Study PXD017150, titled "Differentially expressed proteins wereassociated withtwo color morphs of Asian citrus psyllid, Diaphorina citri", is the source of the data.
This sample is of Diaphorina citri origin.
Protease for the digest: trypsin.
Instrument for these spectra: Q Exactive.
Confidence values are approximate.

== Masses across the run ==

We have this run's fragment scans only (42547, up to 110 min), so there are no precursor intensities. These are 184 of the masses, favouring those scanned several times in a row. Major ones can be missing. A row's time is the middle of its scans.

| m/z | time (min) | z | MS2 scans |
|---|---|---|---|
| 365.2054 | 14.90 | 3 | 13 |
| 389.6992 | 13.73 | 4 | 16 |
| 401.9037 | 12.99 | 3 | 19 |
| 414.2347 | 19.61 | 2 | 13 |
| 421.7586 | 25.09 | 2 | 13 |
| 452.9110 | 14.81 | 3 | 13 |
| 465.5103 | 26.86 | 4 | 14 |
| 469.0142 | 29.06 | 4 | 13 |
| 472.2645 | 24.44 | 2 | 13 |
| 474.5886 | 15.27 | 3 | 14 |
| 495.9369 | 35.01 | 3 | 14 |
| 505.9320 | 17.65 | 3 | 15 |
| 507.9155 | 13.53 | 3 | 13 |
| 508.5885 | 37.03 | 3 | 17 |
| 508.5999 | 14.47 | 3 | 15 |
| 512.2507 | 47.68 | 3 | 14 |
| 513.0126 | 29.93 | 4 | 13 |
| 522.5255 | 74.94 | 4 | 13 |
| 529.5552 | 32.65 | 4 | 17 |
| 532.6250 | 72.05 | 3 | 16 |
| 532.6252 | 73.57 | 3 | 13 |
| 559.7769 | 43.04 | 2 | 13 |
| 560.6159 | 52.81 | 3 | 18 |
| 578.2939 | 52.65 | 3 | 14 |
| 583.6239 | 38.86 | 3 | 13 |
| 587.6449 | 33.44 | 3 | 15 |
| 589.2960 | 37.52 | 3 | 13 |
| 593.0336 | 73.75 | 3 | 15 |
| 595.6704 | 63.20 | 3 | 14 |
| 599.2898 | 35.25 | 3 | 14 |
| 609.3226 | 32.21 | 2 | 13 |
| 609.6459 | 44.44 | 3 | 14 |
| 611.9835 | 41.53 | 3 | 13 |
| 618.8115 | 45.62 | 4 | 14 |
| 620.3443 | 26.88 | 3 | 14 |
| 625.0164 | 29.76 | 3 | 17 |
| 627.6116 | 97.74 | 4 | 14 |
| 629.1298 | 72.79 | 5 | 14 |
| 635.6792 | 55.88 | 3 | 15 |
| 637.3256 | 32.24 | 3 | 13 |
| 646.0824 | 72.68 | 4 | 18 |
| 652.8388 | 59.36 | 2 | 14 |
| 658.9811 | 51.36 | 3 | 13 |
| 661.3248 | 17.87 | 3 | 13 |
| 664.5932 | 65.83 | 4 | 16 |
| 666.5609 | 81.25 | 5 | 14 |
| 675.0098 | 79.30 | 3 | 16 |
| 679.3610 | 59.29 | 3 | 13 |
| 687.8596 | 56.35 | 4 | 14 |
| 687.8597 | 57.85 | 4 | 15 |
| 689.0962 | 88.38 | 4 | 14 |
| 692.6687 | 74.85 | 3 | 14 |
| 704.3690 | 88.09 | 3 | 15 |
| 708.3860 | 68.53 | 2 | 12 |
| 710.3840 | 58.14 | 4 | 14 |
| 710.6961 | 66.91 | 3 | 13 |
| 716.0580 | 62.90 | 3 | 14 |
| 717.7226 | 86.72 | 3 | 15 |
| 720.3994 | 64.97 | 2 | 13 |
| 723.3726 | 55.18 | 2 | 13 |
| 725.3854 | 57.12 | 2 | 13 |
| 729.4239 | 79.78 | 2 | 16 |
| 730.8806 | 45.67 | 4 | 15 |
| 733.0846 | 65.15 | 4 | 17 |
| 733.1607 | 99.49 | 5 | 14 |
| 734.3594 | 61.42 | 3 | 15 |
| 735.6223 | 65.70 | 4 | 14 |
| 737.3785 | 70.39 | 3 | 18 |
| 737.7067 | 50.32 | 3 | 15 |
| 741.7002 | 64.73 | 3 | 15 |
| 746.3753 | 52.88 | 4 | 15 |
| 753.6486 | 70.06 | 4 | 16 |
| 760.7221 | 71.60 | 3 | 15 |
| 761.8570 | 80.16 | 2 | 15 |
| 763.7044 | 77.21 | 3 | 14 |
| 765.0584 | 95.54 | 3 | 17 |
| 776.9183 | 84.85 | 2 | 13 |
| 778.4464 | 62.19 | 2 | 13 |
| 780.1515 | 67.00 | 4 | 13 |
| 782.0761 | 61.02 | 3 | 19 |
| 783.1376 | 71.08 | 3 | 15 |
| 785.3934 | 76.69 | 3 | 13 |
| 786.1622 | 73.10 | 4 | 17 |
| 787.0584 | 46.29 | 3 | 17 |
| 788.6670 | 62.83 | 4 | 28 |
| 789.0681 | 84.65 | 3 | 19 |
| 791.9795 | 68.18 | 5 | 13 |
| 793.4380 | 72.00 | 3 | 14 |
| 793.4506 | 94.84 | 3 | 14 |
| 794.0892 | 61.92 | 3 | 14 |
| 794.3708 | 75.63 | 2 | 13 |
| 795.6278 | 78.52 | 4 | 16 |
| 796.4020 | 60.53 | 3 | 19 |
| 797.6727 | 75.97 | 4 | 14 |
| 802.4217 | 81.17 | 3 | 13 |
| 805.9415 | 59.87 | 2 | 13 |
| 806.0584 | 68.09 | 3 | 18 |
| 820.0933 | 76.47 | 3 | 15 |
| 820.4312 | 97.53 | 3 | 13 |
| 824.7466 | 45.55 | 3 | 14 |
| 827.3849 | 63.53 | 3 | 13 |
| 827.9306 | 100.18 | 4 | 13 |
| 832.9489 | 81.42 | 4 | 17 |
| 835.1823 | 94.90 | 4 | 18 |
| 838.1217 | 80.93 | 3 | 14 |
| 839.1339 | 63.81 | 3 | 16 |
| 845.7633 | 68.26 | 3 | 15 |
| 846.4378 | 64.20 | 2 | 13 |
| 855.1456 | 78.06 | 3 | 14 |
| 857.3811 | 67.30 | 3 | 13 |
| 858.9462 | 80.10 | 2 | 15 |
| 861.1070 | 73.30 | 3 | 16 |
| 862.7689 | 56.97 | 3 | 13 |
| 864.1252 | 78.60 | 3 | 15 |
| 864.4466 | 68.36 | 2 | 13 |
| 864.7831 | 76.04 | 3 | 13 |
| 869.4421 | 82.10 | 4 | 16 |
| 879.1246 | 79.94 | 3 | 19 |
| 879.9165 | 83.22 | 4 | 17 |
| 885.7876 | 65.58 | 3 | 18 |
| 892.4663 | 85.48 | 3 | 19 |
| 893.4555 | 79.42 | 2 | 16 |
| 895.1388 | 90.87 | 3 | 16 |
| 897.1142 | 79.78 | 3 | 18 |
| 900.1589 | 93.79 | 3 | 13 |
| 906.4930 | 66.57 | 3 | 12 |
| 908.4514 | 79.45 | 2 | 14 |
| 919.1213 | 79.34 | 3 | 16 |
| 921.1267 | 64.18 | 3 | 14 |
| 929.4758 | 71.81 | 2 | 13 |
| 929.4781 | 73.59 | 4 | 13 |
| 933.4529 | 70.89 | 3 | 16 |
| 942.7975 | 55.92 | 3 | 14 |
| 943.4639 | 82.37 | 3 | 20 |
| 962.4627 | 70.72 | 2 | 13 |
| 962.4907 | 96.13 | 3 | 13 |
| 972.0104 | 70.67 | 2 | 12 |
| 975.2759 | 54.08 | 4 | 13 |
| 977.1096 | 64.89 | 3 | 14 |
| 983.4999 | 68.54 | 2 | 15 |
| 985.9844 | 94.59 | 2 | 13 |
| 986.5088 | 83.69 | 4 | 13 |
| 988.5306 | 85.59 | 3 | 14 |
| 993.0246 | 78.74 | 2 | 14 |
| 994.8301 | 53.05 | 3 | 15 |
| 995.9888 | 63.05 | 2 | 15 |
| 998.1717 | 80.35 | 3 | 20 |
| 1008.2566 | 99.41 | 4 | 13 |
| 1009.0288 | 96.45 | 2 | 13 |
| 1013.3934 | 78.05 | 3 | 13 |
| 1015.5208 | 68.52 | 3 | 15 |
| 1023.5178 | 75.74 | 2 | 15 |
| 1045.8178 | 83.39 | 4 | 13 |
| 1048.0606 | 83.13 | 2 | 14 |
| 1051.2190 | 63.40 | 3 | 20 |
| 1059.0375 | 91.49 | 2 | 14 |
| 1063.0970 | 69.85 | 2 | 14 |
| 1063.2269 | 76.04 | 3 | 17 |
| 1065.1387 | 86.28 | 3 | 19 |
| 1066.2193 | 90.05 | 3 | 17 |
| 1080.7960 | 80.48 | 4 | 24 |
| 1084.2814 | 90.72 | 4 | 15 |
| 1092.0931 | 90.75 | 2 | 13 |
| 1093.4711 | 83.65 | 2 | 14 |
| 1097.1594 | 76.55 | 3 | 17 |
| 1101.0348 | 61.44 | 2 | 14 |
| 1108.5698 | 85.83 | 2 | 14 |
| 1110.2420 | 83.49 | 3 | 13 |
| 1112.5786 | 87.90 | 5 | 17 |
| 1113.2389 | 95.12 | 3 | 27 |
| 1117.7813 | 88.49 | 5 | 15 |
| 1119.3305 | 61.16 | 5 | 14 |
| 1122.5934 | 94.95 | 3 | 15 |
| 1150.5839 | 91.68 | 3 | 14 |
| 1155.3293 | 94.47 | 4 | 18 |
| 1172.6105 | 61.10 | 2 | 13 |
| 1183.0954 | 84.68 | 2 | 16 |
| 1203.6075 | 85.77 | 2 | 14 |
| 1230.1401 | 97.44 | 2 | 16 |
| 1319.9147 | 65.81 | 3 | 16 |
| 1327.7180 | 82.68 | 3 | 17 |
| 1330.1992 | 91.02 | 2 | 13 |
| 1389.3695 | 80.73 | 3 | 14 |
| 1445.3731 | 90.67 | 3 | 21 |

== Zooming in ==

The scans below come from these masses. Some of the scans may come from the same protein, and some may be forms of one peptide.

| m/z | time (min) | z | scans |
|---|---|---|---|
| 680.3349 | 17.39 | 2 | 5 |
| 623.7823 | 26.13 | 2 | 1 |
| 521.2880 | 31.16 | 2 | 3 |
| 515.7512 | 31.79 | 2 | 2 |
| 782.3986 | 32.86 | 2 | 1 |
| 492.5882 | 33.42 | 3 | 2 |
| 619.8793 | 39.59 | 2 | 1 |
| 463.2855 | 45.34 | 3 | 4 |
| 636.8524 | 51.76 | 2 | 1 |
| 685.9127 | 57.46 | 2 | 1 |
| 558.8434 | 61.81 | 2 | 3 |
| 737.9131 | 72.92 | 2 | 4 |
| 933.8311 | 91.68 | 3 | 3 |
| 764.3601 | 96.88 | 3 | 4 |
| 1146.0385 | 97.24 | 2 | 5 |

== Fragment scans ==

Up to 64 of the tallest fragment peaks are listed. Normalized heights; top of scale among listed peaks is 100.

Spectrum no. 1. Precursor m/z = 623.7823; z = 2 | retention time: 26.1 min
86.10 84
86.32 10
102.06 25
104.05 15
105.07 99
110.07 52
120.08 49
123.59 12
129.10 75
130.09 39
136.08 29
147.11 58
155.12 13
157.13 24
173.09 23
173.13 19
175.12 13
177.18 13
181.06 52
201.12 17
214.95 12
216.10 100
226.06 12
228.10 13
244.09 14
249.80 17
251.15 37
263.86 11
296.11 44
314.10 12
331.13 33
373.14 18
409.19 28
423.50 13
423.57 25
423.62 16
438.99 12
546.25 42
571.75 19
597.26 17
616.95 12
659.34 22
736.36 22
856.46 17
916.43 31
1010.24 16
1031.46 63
Candidates: {"SQDEQLHLC[+45.9877]K": 0.99}
Protein: Malic enzyme (LOC103519110, A0A3Q0JD41)
Fragment assignments:
y1: 147.11
y2: 296.11
y3: 409.19
y4: 546.25
y5: 659.34
y7: 916.43
y8: 1031.46
b2: 216.10
b3: 331.13
y1-H2O: 129.10
y1-NH3: 130.09
y9-NH3++: 571.75
b3-NH3: 314.10
int. QD: 244.09
int. LH: 251.15
int. QDE: 373.14
imm L/I: 86.10
imm E: 102.06
imm H: 110.07

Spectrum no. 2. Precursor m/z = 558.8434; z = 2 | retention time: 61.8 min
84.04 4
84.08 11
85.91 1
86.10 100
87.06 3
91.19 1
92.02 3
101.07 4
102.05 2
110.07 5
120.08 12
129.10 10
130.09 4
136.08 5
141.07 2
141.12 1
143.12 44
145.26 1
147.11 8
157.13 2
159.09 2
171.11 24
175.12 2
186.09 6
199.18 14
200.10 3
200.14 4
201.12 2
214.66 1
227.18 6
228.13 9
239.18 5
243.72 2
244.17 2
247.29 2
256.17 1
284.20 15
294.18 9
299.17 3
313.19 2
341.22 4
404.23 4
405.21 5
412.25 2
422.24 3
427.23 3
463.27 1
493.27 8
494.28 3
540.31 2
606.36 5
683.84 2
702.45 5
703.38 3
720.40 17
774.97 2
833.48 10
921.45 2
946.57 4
Candidates: {"GILLNLAQFK": 0.99}
Protein: RNA polymerase II transcriptional coactivator-like isoform X2 (LOC103515200, A0A1S3DCS7)
Fragment assignments:
y1: 147.11
y2: 294.18
y3: 422.24
y4: 493.27
y5: 606.36
y6: 720.40
y7: 833.48
y8: 946.57
b2: 171.11
b3: 284.20
y1-H2O: 129.10
y1-NH3: 130.09
y3-H2O: 404.23
y3-NH3: 405.21
y6-NH3: 703.38
a2: 143.12
int. IL-CO: 199.18
int. AQ: 200.10
int. LN-CO: 200.14
int. IL: 227.18
int. LN: 228.13
int. NLA: 299.17
int. LAQ: 313.19
int. LLN: 341.22
int. NLAQ: 427.23
imm Q-NH3: 84.04
imm K-NH3: 84.08
imm L/I: 86.10
imm N: 87.06
imm Q: 101.07
imm F: 120.08

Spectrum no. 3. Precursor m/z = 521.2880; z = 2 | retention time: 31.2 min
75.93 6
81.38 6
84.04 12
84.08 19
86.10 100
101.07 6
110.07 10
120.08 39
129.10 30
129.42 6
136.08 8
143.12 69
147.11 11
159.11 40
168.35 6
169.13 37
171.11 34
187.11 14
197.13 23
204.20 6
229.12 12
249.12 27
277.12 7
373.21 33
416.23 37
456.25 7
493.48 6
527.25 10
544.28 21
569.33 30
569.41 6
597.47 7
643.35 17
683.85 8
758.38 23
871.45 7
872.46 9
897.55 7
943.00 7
Candidates: no confident match

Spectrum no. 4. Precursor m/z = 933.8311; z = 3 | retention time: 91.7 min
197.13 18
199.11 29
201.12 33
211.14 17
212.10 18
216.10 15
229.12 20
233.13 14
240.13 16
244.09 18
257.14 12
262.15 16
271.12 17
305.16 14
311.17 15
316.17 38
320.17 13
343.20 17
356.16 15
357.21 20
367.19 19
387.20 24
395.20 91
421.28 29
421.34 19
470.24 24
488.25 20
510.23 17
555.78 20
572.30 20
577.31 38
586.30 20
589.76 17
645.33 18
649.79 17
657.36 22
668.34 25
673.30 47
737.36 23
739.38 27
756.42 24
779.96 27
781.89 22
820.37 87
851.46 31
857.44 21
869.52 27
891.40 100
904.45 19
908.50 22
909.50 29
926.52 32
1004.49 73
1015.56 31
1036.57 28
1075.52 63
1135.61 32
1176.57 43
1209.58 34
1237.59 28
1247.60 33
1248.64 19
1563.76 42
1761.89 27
Candidates: {"AVVSQSALLGIPTPAFATALAFYDGYR": 0.99}
Protein: 6-phosphogluconate dehydrogenase, decarboxylating (LOC113467780, A0A3Q0IUS3)
Fragment assignments:
y3: 395.20
y4: 510.23
y5: 673.30
y6: 820.37
y7: 891.40
y8: 1004.49
y9: 1075.52
y10: 1176.57
y11: 1247.60
y14++: 781.89
b4: 357.21
b6: 572.30
b8: 756.42
b9: 869.52
b10: 926.52
b10-H2O: 908.50
b10-NH3: 909.50
int. PT: 199.11
int. IP: 211.14
int. SQ: 216.10
int. PAF: 316.17
int. PTPA: 367.19
int. PAFA: 387.20
int. PAFAT: 488.25

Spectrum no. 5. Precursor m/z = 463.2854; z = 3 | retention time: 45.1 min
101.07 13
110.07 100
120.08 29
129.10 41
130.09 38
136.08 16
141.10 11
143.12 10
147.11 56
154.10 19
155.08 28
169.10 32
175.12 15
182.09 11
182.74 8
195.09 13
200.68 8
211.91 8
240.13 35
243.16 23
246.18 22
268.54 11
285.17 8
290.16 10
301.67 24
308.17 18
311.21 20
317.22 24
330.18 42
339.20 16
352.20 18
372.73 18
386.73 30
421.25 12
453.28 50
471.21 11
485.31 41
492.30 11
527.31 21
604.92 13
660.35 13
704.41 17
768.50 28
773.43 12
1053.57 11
Candidates: {"QALGIHGLLPAAVK": 0.90}
Protein: Malic enzyme (LOC103519110, A0A3Q0JD41)
Fragment assignments:
y1: 147.11
y2: 246.18
y3: 317.22
y5: 485.31
y5++: 243.16
y8: 768.50
y9++: 453.28
y1-H2O: 129.10
y1-NH3: 130.09
b2-H2O: 182.09
b4-H2O: 352.20
b6-H2O++: 301.67
b7-NH3: 660.35
b7-H2O++: 330.18
b8-NH3: 773.43
b8-H2O++: 386.73
b11-H2O++: 527.31
a1: 101.07
int. PA-CO: 141.10
int. PA: 169.10
int. HG: 195.09
int. PAA: 240.13
int. GIH: 308.17
int. PAAV: 339.20
int. LGIH: 421.25
imm H: 110.07

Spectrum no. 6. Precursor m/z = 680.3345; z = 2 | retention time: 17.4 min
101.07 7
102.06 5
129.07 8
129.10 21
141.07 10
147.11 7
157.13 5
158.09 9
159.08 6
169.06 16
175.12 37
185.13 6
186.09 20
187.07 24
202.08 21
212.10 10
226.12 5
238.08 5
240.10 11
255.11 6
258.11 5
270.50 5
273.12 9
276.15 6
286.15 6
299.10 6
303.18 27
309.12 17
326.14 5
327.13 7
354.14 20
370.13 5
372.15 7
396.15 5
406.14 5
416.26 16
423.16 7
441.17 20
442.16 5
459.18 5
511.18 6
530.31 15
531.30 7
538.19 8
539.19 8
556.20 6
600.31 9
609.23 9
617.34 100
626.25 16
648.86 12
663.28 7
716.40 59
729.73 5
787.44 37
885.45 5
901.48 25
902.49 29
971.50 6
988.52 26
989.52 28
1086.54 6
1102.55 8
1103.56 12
Candidates: {"EGANSNAVSNLQR": 0.99}
Protein: Malic enzyme (LOC103519110, A0A3Q0JD41)
Fragment assignments:
y1: 175.12
y2: 303.18
y3: 416.26
y4: 530.31
y5: 617.34
y6: 716.40
y7: 787.44
y8: 901.48
y9: 988.52
y10: 1102.55
b2: 187.07
b3: 258.11
b4: 372.15
b5: 459.18
y1-NH3: 158.09
y2-NH3: 286.15
y5-NH3: 600.31
b2-H2O: 169.06
b3-H2O: 240.10
b4-H2O: 354.14
b5-H2O: 441.17
b6-NH3: 556.20
b7-H2O: 626.25
a1: 102.06
a2: 159.08
int. GA: 129.07
int. AN: 186.09
int. NS: 202.08
int. ANS-H2O: 255.11
int. ANS: 273.12
imm Q: 101.07
y9 isotope: 989.52

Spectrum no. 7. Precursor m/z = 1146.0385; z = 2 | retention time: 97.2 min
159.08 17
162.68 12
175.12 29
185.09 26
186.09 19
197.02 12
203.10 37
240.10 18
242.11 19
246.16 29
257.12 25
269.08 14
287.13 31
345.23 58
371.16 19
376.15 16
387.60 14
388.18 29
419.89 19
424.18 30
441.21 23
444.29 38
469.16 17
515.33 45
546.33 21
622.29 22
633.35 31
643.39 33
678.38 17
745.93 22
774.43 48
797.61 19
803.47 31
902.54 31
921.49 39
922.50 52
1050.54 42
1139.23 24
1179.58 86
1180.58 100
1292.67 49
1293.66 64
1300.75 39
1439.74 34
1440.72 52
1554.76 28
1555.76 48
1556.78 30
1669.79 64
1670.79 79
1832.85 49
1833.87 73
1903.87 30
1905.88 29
Candidates: {"TTGQAYDDFIEEFMQAVVAR": 0.99}
Protein: Malic enzyme (LOC103519110, A0A3Q0JD41)
Fragment assignments:
y1: 175.12
y2: 246.16
y3: 345.23
y4: 444.29
y5: 515.33
y6: 643.39
y7: 774.43
y8: 921.49
y9: 1050.54
y10: 1179.58
y11: 1292.67
y12: 1439.74
y13: 1554.76
y14: 1669.79
y15: 1832.85
y16: 1903.87
b2: 203.10
b4: 388.18
b6: 622.29
b2-H2O: 185.09
b3-H2O: 242.11
b4-NH3: 371.16
b5-H2O: 441.21
int. TG: 159.08
int. GQ: 186.09
int. GQA: 257.12
int. TGQ: 287.13
y10 isotope: 1180.58
y13 isotope: 1555.76
y14 isotope: 1670.79
y15 isotope: 1833.87

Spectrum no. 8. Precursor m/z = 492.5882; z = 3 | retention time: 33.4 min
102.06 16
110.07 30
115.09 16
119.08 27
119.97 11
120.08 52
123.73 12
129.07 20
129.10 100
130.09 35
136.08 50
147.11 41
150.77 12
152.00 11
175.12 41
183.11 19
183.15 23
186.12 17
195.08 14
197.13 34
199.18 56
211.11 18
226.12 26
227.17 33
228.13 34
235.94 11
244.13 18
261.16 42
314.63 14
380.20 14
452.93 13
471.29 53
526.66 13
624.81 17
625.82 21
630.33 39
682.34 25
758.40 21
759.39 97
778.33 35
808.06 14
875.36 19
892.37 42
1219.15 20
Candidates: {"LNVDRYEDPLNK": 0.90}
Protein: Malic enzyme (LOC103519110, A0A3Q0JD41)
Fragment assignments:
y1: 147.11
y2: 261.16
y4: 471.29
y10++: 624.81
b2: 228.13
y1-H2O: 129.10
y1-NH3: 130.09
y2-NH3: 244.13
b2-NH3: 211.11
imm E: 102.06
imm Y: 136.08

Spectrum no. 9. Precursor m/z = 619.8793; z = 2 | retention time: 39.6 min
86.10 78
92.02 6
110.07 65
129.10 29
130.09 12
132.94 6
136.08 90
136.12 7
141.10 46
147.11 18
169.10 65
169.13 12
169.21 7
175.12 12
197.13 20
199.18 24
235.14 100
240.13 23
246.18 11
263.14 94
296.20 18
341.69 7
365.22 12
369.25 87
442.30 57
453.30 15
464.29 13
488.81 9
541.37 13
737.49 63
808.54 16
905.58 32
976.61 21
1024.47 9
Candidates: {"YVAPAPVVPVVK": 0.99}
Protein: Extensin-1-like (LOC103511705, A0A1S3D574)
Fragment assignments:
y1: 147.11
y2: 246.18
y4: 442.30
y5: 541.37
y7: 737.49
y7++: 369.25
y8: 808.54
y9: 905.58
y9++: 453.30
y10: 976.61
y10++: 488.81
b2: 263.14
y1-H2O: 129.10
y1-NH3: 130.09
a2: 235.14
int. AP-CO: 141.10
int. AP: 169.10
int. PV-CO: 169.13
int. PV: 197.13
int. APA: 240.13
int. PVV: 296.20
int. PAPV: 365.22
int. PAPVV: 464.29
imm Y: 136.08

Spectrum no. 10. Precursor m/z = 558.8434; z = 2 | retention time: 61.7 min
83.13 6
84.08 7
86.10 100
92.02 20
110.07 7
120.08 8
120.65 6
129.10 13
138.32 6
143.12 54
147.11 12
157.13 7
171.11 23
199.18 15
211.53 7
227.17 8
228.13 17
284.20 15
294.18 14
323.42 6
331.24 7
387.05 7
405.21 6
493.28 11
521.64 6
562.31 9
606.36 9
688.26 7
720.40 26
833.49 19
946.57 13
The same precursor as scan 2 and at about the same time. Shared peaks include that scan's b3, y1, y2, y4, y5, y6, y7 and y8.
Candidates: {"GILLNLAQFK": 0.99}
Protein: RNA polymerase II transcriptional coactivator-like isoform X2 (LOC103515200, A0A1S3DCS7)
Fragment assignments:
y1: 147.11
y2: 294.18
y4: 493.28
y5: 606.36
y6: 720.40
y7: 833.49
y8: 946.57
b2: 171.11
b3: 284.20
y1-H2O: 129.10
a2: 143.12
int. IL-CO: 199.18
int. IL: 227.17
int. LN: 228.13
imm K-NH3: 84.08
imm L/I: 86.10
imm F: 120.08

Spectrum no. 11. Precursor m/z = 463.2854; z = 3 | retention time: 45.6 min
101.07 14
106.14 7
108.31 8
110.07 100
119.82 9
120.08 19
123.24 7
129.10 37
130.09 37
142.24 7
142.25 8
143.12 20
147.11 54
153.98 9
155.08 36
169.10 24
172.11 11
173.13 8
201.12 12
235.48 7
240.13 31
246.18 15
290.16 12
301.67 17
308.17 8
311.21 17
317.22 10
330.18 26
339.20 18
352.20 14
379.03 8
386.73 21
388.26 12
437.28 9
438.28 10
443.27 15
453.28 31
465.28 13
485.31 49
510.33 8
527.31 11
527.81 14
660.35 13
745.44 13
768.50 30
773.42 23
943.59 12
The same precursor as scan 5. Shared peaks include that scan's y1, y2, y3, y5, y8 and y9++.
Candidates: {"QALGIHGLLPAAVK": 0.99}
Protein: Malic enzyme (LOC103519110, A0A3Q0JD41)
Fragment assignments:
y1: 147.11
y2: 246.18
y3: 317.22
y4: 388.26
y5: 485.31
y8: 768.50
y9++: 453.28
y1-H2O: 129.10
y1-NH3: 130.09
b4-H2O: 352.20
b5-H2O: 465.28
b6-H2O++: 301.67
b7-NH3: 660.35
b7-H2O++: 330.18
b8-NH3: 773.42
b8-H2O++: 386.73
b9-H2O++: 443.27
b11-H2O++: 527.31
a1: 101.07
a2: 172.11
int. PA: 169.10
int. PAA: 240.13
int. GIH: 308.17
int. PAAV: 339.20
imm H: 110.07
b11-H2O++ isotope: 527.81

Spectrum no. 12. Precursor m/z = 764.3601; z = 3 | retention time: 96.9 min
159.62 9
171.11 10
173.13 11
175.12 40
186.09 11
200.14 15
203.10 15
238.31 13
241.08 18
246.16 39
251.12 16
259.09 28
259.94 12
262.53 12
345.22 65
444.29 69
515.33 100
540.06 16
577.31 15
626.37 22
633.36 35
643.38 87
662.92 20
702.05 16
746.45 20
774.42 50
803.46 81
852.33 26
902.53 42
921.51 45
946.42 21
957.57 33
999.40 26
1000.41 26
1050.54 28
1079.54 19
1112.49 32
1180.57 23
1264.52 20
Same neutral mass as scan 7, at another charge and at about the same time. Recurring here: scan 7's y2, y3, y4, y5, y6, y7, y8 and y9.
Candidates: {"TTGQAYDDFIEEFMQAVVAR": 0.99}
Protein: Malic enzyme (LOC103519110, A0A3Q0JD41)
Fragment assignments:
y1: 175.12
y2: 246.16
y3: 345.22
y4: 444.29
y5: 515.33
y6: 643.38
y7: 774.42
y8: 921.51
y9: 1050.54
b2: 203.10
b8: 852.33
b9: 999.40
b10: 1112.49
y6-NH3: 626.37
int. AV: 171.11
int. GQ: 186.09
int. EE-H2O: 241.08
int. EE: 259.09

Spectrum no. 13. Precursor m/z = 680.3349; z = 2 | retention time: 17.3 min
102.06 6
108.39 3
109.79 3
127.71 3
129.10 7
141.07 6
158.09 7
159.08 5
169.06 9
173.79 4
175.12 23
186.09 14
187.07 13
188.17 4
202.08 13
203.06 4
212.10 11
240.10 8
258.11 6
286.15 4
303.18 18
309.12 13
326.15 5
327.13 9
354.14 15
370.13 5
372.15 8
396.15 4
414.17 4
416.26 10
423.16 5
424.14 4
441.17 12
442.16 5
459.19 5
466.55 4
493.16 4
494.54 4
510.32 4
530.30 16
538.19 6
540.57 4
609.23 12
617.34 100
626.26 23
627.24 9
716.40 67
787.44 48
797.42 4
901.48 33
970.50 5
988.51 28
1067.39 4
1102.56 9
Same precursor as scan 6 and at about the same time. The peaks in common include scan 6's y3, y4, y5, y6, y7, y8, y9 and y10.
Candidates: {"EGANSNAVSNLQR": 0.99}
Protein: Malic enzyme (LOC103519110, A0A3Q0JD41)
Fragment assignments:
y1: 175.12
y2: 303.18
y3: 416.26
y4: 530.30
y5: 617.34
y6: 716.40
y7: 787.44
y8: 901.48
y9: 988.51
y10: 1102.56
b2: 187.07
b3: 258.11
b4: 372.15
b5: 459.19
y1-NH3: 158.09
y2-NH3: 286.15
y9-H2O: 970.50
b2-H2O: 169.06
b3-H2O: 240.10
b4-H2O: 354.14
b5-H2O: 441.17
b5-NH3: 442.16
b7-H2O: 626.26
b7-NH3: 627.24
a1: 102.06
a2: 159.08
int. AN: 186.09
int. NS: 202.08

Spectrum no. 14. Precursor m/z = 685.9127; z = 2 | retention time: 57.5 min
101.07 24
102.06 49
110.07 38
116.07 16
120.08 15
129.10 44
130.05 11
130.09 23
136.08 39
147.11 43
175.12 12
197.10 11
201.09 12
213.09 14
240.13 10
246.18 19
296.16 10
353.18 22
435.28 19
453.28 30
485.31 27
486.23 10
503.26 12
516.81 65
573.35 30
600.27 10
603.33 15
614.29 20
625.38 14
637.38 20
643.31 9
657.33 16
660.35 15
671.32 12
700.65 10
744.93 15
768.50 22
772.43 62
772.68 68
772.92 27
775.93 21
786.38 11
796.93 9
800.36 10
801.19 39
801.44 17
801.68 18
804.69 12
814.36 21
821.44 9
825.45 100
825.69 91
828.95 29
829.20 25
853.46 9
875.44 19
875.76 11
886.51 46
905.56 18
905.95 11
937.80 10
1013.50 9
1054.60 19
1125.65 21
Relative to scan 5, this peptide measures about 17.02 Da lighter. The peaks in common include that scan's y1, y2, y5, y8 and y9++.
Candidates: {"[-17.0265]-QALGIHGLLPAAVK": 0.99}
Protein: Malic enzyme (LOC103519110, A0A3Q0JD41)
Fragment assignments:
y1: 147.11
y2: 246.18
y5: 485.31
y8: 768.50
y9: 905.56
y9++: 453.28
b3: 296.16
b4: 353.18
b6: 603.33
b7: 660.35
b9: 886.51
b11: 1054.60
b12: 1125.65
y1-H2O: 129.10
y1-NH3: 130.09
b7-NH3: 643.31
int. PAA: 240.13
imm Q: 101.07
imm H: 110.07

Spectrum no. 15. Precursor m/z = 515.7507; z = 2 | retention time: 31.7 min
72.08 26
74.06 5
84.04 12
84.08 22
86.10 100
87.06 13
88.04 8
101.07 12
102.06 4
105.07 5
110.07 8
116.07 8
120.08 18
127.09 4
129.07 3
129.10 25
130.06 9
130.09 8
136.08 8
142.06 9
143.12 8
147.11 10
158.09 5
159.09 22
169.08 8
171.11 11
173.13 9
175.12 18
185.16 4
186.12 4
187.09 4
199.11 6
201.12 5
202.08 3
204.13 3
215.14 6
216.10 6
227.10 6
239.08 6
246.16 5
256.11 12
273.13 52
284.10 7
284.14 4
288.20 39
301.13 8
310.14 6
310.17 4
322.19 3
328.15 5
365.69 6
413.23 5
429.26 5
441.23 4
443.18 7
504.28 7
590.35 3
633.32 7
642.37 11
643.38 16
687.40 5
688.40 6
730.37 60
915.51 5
Candidates: {"NWPETDIR": 0.99}
Protein: Malic enzyme (LOC103519110, A0A3Q0JD41)
Fragment assignments:
y1: 175.12
y2: 288.20
y4: 504.28
y5: 633.32
y6: 730.37
y6++: 365.69
b2: 301.13
y1-NH3: 158.09
b2-NH3: 284.10
a1: 87.06
a2: 273.13
int. PE-CO: 199.11
int. PE: 227.10
int. PET-H2O: 310.14
int. PET: 328.15
int. PETD: 443.18
imm T: 74.06
imm E-H2O: 84.04
imm L/I: 86.10
imm D: 88.04
imm E: 102.06
imm W: 159.09

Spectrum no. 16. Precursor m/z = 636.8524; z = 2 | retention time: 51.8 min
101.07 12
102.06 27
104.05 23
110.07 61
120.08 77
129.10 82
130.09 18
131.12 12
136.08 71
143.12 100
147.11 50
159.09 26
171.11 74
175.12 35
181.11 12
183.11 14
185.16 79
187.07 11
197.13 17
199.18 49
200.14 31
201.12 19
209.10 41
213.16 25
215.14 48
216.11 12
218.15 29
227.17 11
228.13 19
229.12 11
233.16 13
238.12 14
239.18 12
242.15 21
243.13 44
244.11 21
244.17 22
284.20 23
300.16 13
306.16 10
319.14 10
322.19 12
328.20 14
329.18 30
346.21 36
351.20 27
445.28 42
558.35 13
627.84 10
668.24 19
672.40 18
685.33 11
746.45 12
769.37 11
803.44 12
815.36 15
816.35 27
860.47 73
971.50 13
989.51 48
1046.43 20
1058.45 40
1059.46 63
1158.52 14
Candidates: {"GLLEGMNLVQAK": 0.99}
Protein: 54S ribosomal protein L12, mitochondrial (LOC103512703, A0A1S3D6V9)
Fragment assignments:
y1: 147.11
y2: 218.15
y3: 346.21
y4: 445.28
y6: 672.40
y7: 803.44
y8: 860.47
y9: 989.51
b2: 171.11
b3: 284.20
y1-H2O: 129.10
y1-NH3: 130.09
y2-H2O: 200.14
y2-NH3: 201.12
y3-H2O: 328.20
y3-NH3: 329.18
y9-H2O: 971.50
a2: 143.12
int. LEG: 300.16
imm Q: 101.07
imm E: 102.06
imm M: 104.05

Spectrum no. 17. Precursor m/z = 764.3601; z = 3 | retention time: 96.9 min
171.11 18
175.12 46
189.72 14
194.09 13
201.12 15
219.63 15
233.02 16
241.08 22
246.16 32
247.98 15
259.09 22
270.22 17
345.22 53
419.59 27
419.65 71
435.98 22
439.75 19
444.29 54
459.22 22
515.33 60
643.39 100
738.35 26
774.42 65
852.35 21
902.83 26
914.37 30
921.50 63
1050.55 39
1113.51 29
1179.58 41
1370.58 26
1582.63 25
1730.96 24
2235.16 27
Same precursor as scan 12 and at about the same time. Recurring here: scan 12's y2, y3, y4, y5, y6, y7, y8 and y9.
Candidates: {"TTGQAYDDFIEEFMQAVVAR": 0.99}
Protein: Malic enzyme (LOC103519110, A0A3Q0JD41)
Fragment assignments:
y1: 175.12
y2: 246.16
y3: 345.22
y4: 444.29
y5: 515.33
y6: 643.39
y7: 774.42
y8: 921.50
y9: 1050.55
y10: 1179.58
b5: 459.22
b8: 852.35
b12: 1370.58
int. AV: 171.11
int. EE-H2O: 241.08
int. EE: 259.09

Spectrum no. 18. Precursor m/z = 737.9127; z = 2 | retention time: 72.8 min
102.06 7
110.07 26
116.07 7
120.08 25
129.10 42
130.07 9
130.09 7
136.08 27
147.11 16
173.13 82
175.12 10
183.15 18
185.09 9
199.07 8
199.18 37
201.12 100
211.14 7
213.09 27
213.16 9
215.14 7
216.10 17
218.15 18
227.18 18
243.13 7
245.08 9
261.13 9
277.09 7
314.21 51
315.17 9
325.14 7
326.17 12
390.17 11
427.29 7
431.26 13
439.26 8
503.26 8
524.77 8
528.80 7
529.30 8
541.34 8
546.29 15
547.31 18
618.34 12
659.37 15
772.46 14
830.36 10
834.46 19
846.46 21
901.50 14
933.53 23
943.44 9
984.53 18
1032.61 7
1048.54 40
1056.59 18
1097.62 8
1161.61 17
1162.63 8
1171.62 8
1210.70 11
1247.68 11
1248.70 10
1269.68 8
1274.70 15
Candidates: unidentified

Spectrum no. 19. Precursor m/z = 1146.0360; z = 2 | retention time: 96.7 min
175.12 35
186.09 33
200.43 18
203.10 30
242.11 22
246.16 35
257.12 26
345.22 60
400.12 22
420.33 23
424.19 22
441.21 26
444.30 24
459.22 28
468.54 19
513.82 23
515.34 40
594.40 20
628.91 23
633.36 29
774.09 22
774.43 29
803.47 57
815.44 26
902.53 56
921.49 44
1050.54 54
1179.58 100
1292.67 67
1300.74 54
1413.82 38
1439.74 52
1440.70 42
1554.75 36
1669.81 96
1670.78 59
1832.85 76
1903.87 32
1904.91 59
Same neutral mass as scan 12, in a different charge state and at about the same time. The peaks in common include scan 12's y1, y2, y3, y4, y5, y7, y8 and y9.
Candidates: {"TTGQAYDDFIEEFMQAVVAR": 0.99}
Protein: Malic enzyme (LOC103519110, A0A3Q0JD41)
Fragment assignments:
y1: 175.12
y2: 246.16
y3: 345.22
y4: 444.30
y5: 515.34
y7: 774.43
y8: 921.49
y9: 1050.54
y10: 1179.58
y11: 1292.67
y12: 1439.74
y13: 1554.75
y14: 1669.81
y15: 1832.85
y16: 1903.87
b2: 203.10
b5: 459.22
b3-H2O: 242.11
b5-H2O: 441.21
int. GQ: 186.09
int. GQA: 257.12

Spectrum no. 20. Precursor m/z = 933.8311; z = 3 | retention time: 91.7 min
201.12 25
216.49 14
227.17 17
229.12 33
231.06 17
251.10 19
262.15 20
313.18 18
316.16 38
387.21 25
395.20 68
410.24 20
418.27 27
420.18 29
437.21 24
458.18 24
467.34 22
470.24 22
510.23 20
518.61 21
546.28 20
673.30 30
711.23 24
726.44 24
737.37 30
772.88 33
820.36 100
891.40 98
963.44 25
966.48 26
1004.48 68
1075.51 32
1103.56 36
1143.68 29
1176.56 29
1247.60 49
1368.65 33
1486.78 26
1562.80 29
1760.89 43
The same precursor as scan 4 and at about the same time. The peaks in common include scan 4's y4, y5, y6, y7, y8, y9, y10 and y11.
Candidates: {"AVVSQSALLGIPTPAFATALAFYDGYR": 0.90}
Protein: 6-phosphogluconate dehydrogenase, decarboxylating (LOC113467780, A0A3Q0IUS3)
Fragment assignments:
y3: 395.20
y4: 510.23
y5: 673.30
y6: 820.36
y7: 891.40
y8: 1004.48
y9: 1075.51
y10: 1176.56
y11: 1247.60
y16: 1760.89
y14-H2O++: 772.88
int. LL: 227.17
int. PAF: 316.16

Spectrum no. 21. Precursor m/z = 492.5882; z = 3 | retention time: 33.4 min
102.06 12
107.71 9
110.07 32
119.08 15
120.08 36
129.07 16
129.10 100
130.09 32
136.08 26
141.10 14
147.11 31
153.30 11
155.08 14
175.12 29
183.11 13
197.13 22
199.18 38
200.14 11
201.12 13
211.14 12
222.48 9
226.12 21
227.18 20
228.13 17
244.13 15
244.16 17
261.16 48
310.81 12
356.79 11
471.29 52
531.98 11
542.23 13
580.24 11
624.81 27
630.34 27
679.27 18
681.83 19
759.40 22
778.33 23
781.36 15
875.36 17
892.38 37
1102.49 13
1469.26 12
The same precursor as scan 8 and at about the same time. Shared peaks include scan 8's b2, y1, y2, y4 and y10++.
Candidates: {"LNVDRYEDPLNK": 0.90}
Protein: Malic enzyme (LOC103519110, A0A3Q0JD41)
Fragment assignments:
y1: 147.11
y2: 261.16
y4: 471.29
y10++: 624.81
y11++: 681.83
b2: 228.13
y1-H2O: 129.10
y1-NH3: 130.09
y2-NH3: 244.13
a2: 200.14
imm E: 102.06
imm Y: 136.08

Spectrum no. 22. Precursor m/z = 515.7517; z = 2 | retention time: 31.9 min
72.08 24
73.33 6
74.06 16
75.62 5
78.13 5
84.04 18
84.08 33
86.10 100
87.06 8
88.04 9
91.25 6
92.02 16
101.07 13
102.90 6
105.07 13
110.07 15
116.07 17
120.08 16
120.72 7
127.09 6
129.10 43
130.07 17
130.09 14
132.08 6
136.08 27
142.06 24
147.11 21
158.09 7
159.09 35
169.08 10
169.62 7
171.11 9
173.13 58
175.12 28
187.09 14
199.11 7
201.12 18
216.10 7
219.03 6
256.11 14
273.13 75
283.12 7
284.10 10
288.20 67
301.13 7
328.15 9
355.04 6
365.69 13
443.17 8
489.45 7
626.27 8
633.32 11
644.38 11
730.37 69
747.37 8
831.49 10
The same precursor as scan 15 and at about the same time. The peaks in common include scan 15's b2, y1, y2, y5, y6 and y6++.
Candidates: {"NWPETDIR": 0.95}
Protein: Malic enzyme (LOC103519110, A0A3Q0JD41)
Fragment assignments:
y1: 175.12
y2: 288.20
y5: 633.32
y6: 730.37
y6++: 365.69
b2: 301.13
y1-NH3: 158.09
b2-H2O: 283.12
b2-NH3: 284.10
a1: 87.06
a2: 273.13
int. PET: 328.15
imm T: 74.06
imm E-H2O: 84.04
imm L/I: 86.10
imm D: 88.04
imm W: 159.09

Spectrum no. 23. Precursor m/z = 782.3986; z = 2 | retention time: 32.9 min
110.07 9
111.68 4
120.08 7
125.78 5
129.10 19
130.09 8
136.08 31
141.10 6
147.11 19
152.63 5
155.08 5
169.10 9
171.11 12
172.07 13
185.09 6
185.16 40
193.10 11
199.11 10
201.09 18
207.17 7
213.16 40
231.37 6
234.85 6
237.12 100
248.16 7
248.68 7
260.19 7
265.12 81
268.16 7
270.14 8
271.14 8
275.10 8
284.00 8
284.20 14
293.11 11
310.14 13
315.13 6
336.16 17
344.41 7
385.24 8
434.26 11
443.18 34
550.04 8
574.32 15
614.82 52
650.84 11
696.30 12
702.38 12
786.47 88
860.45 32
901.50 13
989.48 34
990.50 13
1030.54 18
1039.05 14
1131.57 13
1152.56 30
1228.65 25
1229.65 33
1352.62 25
Candidates: {"TYAPTEDPGVVSVTK": 0.99}
Protein: Probable transaldolase (LOC113467046, A0A3Q0IR44)
Fragment assignments:
y1: 147.11
y2: 248.16
y4: 434.26
y8: 786.47
y9: 901.50
y10: 1030.54
y12: 1228.65
y12++: 614.82
b2: 265.12
b3: 336.16
y1-H2O: 129.10
y1-NH3: 130.09
a2: 237.12
int. AP-CO: 141.10
int. PG: 155.08
int. AP: 169.10
int. PT-CO: 171.11
int. PT: 199.11
int. APT: 270.14
int. VVSV: 385.24
int. PTED: 443.18
imm Y: 136.08
y12 isotope: 1229.65
Probably mixed in: LVAEYESAQQDALK (2+, m/z 782.90): b2 213.16, b3 284.20, y5 574.32, y6 702.38, y8 860.45, y9 989.48, y10 1152.56

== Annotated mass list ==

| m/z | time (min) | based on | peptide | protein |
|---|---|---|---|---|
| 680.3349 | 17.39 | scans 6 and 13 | EGANSNAVSNLQR | Malic enzyme (A0A3Q0JD41) |
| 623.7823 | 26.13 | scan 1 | SQDEQLHLC[+45.9877]K | Malic enzyme (A0A3Q0JD41) |
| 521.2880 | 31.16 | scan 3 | unlabelled | - |
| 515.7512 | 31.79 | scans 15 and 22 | NWPETDIR | Malic enzyme (A0A3Q0JD41) |
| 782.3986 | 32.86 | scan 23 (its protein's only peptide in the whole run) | TYAPTEDPGVVSVTK | Probable transaldolase (A0A3Q0IR44) (rests on one peptide) |
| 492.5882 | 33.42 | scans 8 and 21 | LNVDRYEDPLNK | Malic enzyme (A0A3Q0JD41) |
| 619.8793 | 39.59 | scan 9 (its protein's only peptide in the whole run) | YVAPAPVVPVVK | Extensin-1-like (A0A1S3D574) (rests on one peptide) |
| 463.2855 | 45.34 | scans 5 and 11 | QALGIHGLLPAAVK | Malic enzyme (A0A3Q0JD41) |
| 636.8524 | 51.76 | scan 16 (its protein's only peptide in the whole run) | GLLEGMNLVQAK | 54S ribosomal protein L12, mitochondrial (A0A1S3D6V9) (rests on one peptide) |
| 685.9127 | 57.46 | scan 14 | [-17.0265]-QALGIHGLLPAAVK | Malic enzyme (A0A3Q0JD41) |
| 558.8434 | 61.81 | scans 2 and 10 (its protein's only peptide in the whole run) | GILLNLAQFK | RNA polymerase II transcriptional coactivator-like isoform X2 (A0A1S3DCS7) (rests on one peptide) |
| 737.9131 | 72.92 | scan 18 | unlabelled | - |
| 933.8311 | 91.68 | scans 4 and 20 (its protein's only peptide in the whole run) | AVVSQSALLGIPTPAFATALAFYDGYR | 6-phosphogluconate dehydrogenase, decarboxylating (A0A3Q0IUS3) (rests on one peptide) |
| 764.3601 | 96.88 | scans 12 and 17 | TTGQAYDDFIEEFMQAVVAR | Malic enzyme (A0A3Q0JD41) |
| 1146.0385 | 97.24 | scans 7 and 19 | TTGQAYDDFIEEFMQAVVAR | Malic enzyme (A0A3Q0JD41) |

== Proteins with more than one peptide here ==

- Scans 1, 5, 6, 7, 8, 11, 12, 13, 14, 15, 17, 19, 21 and 22: 6 peptides of Malic enzyme (LOC103519110, A0A3Q0JD41). These scans cover residues 83-95, 117-152, 220-227 and 297-316 of its 397 residues.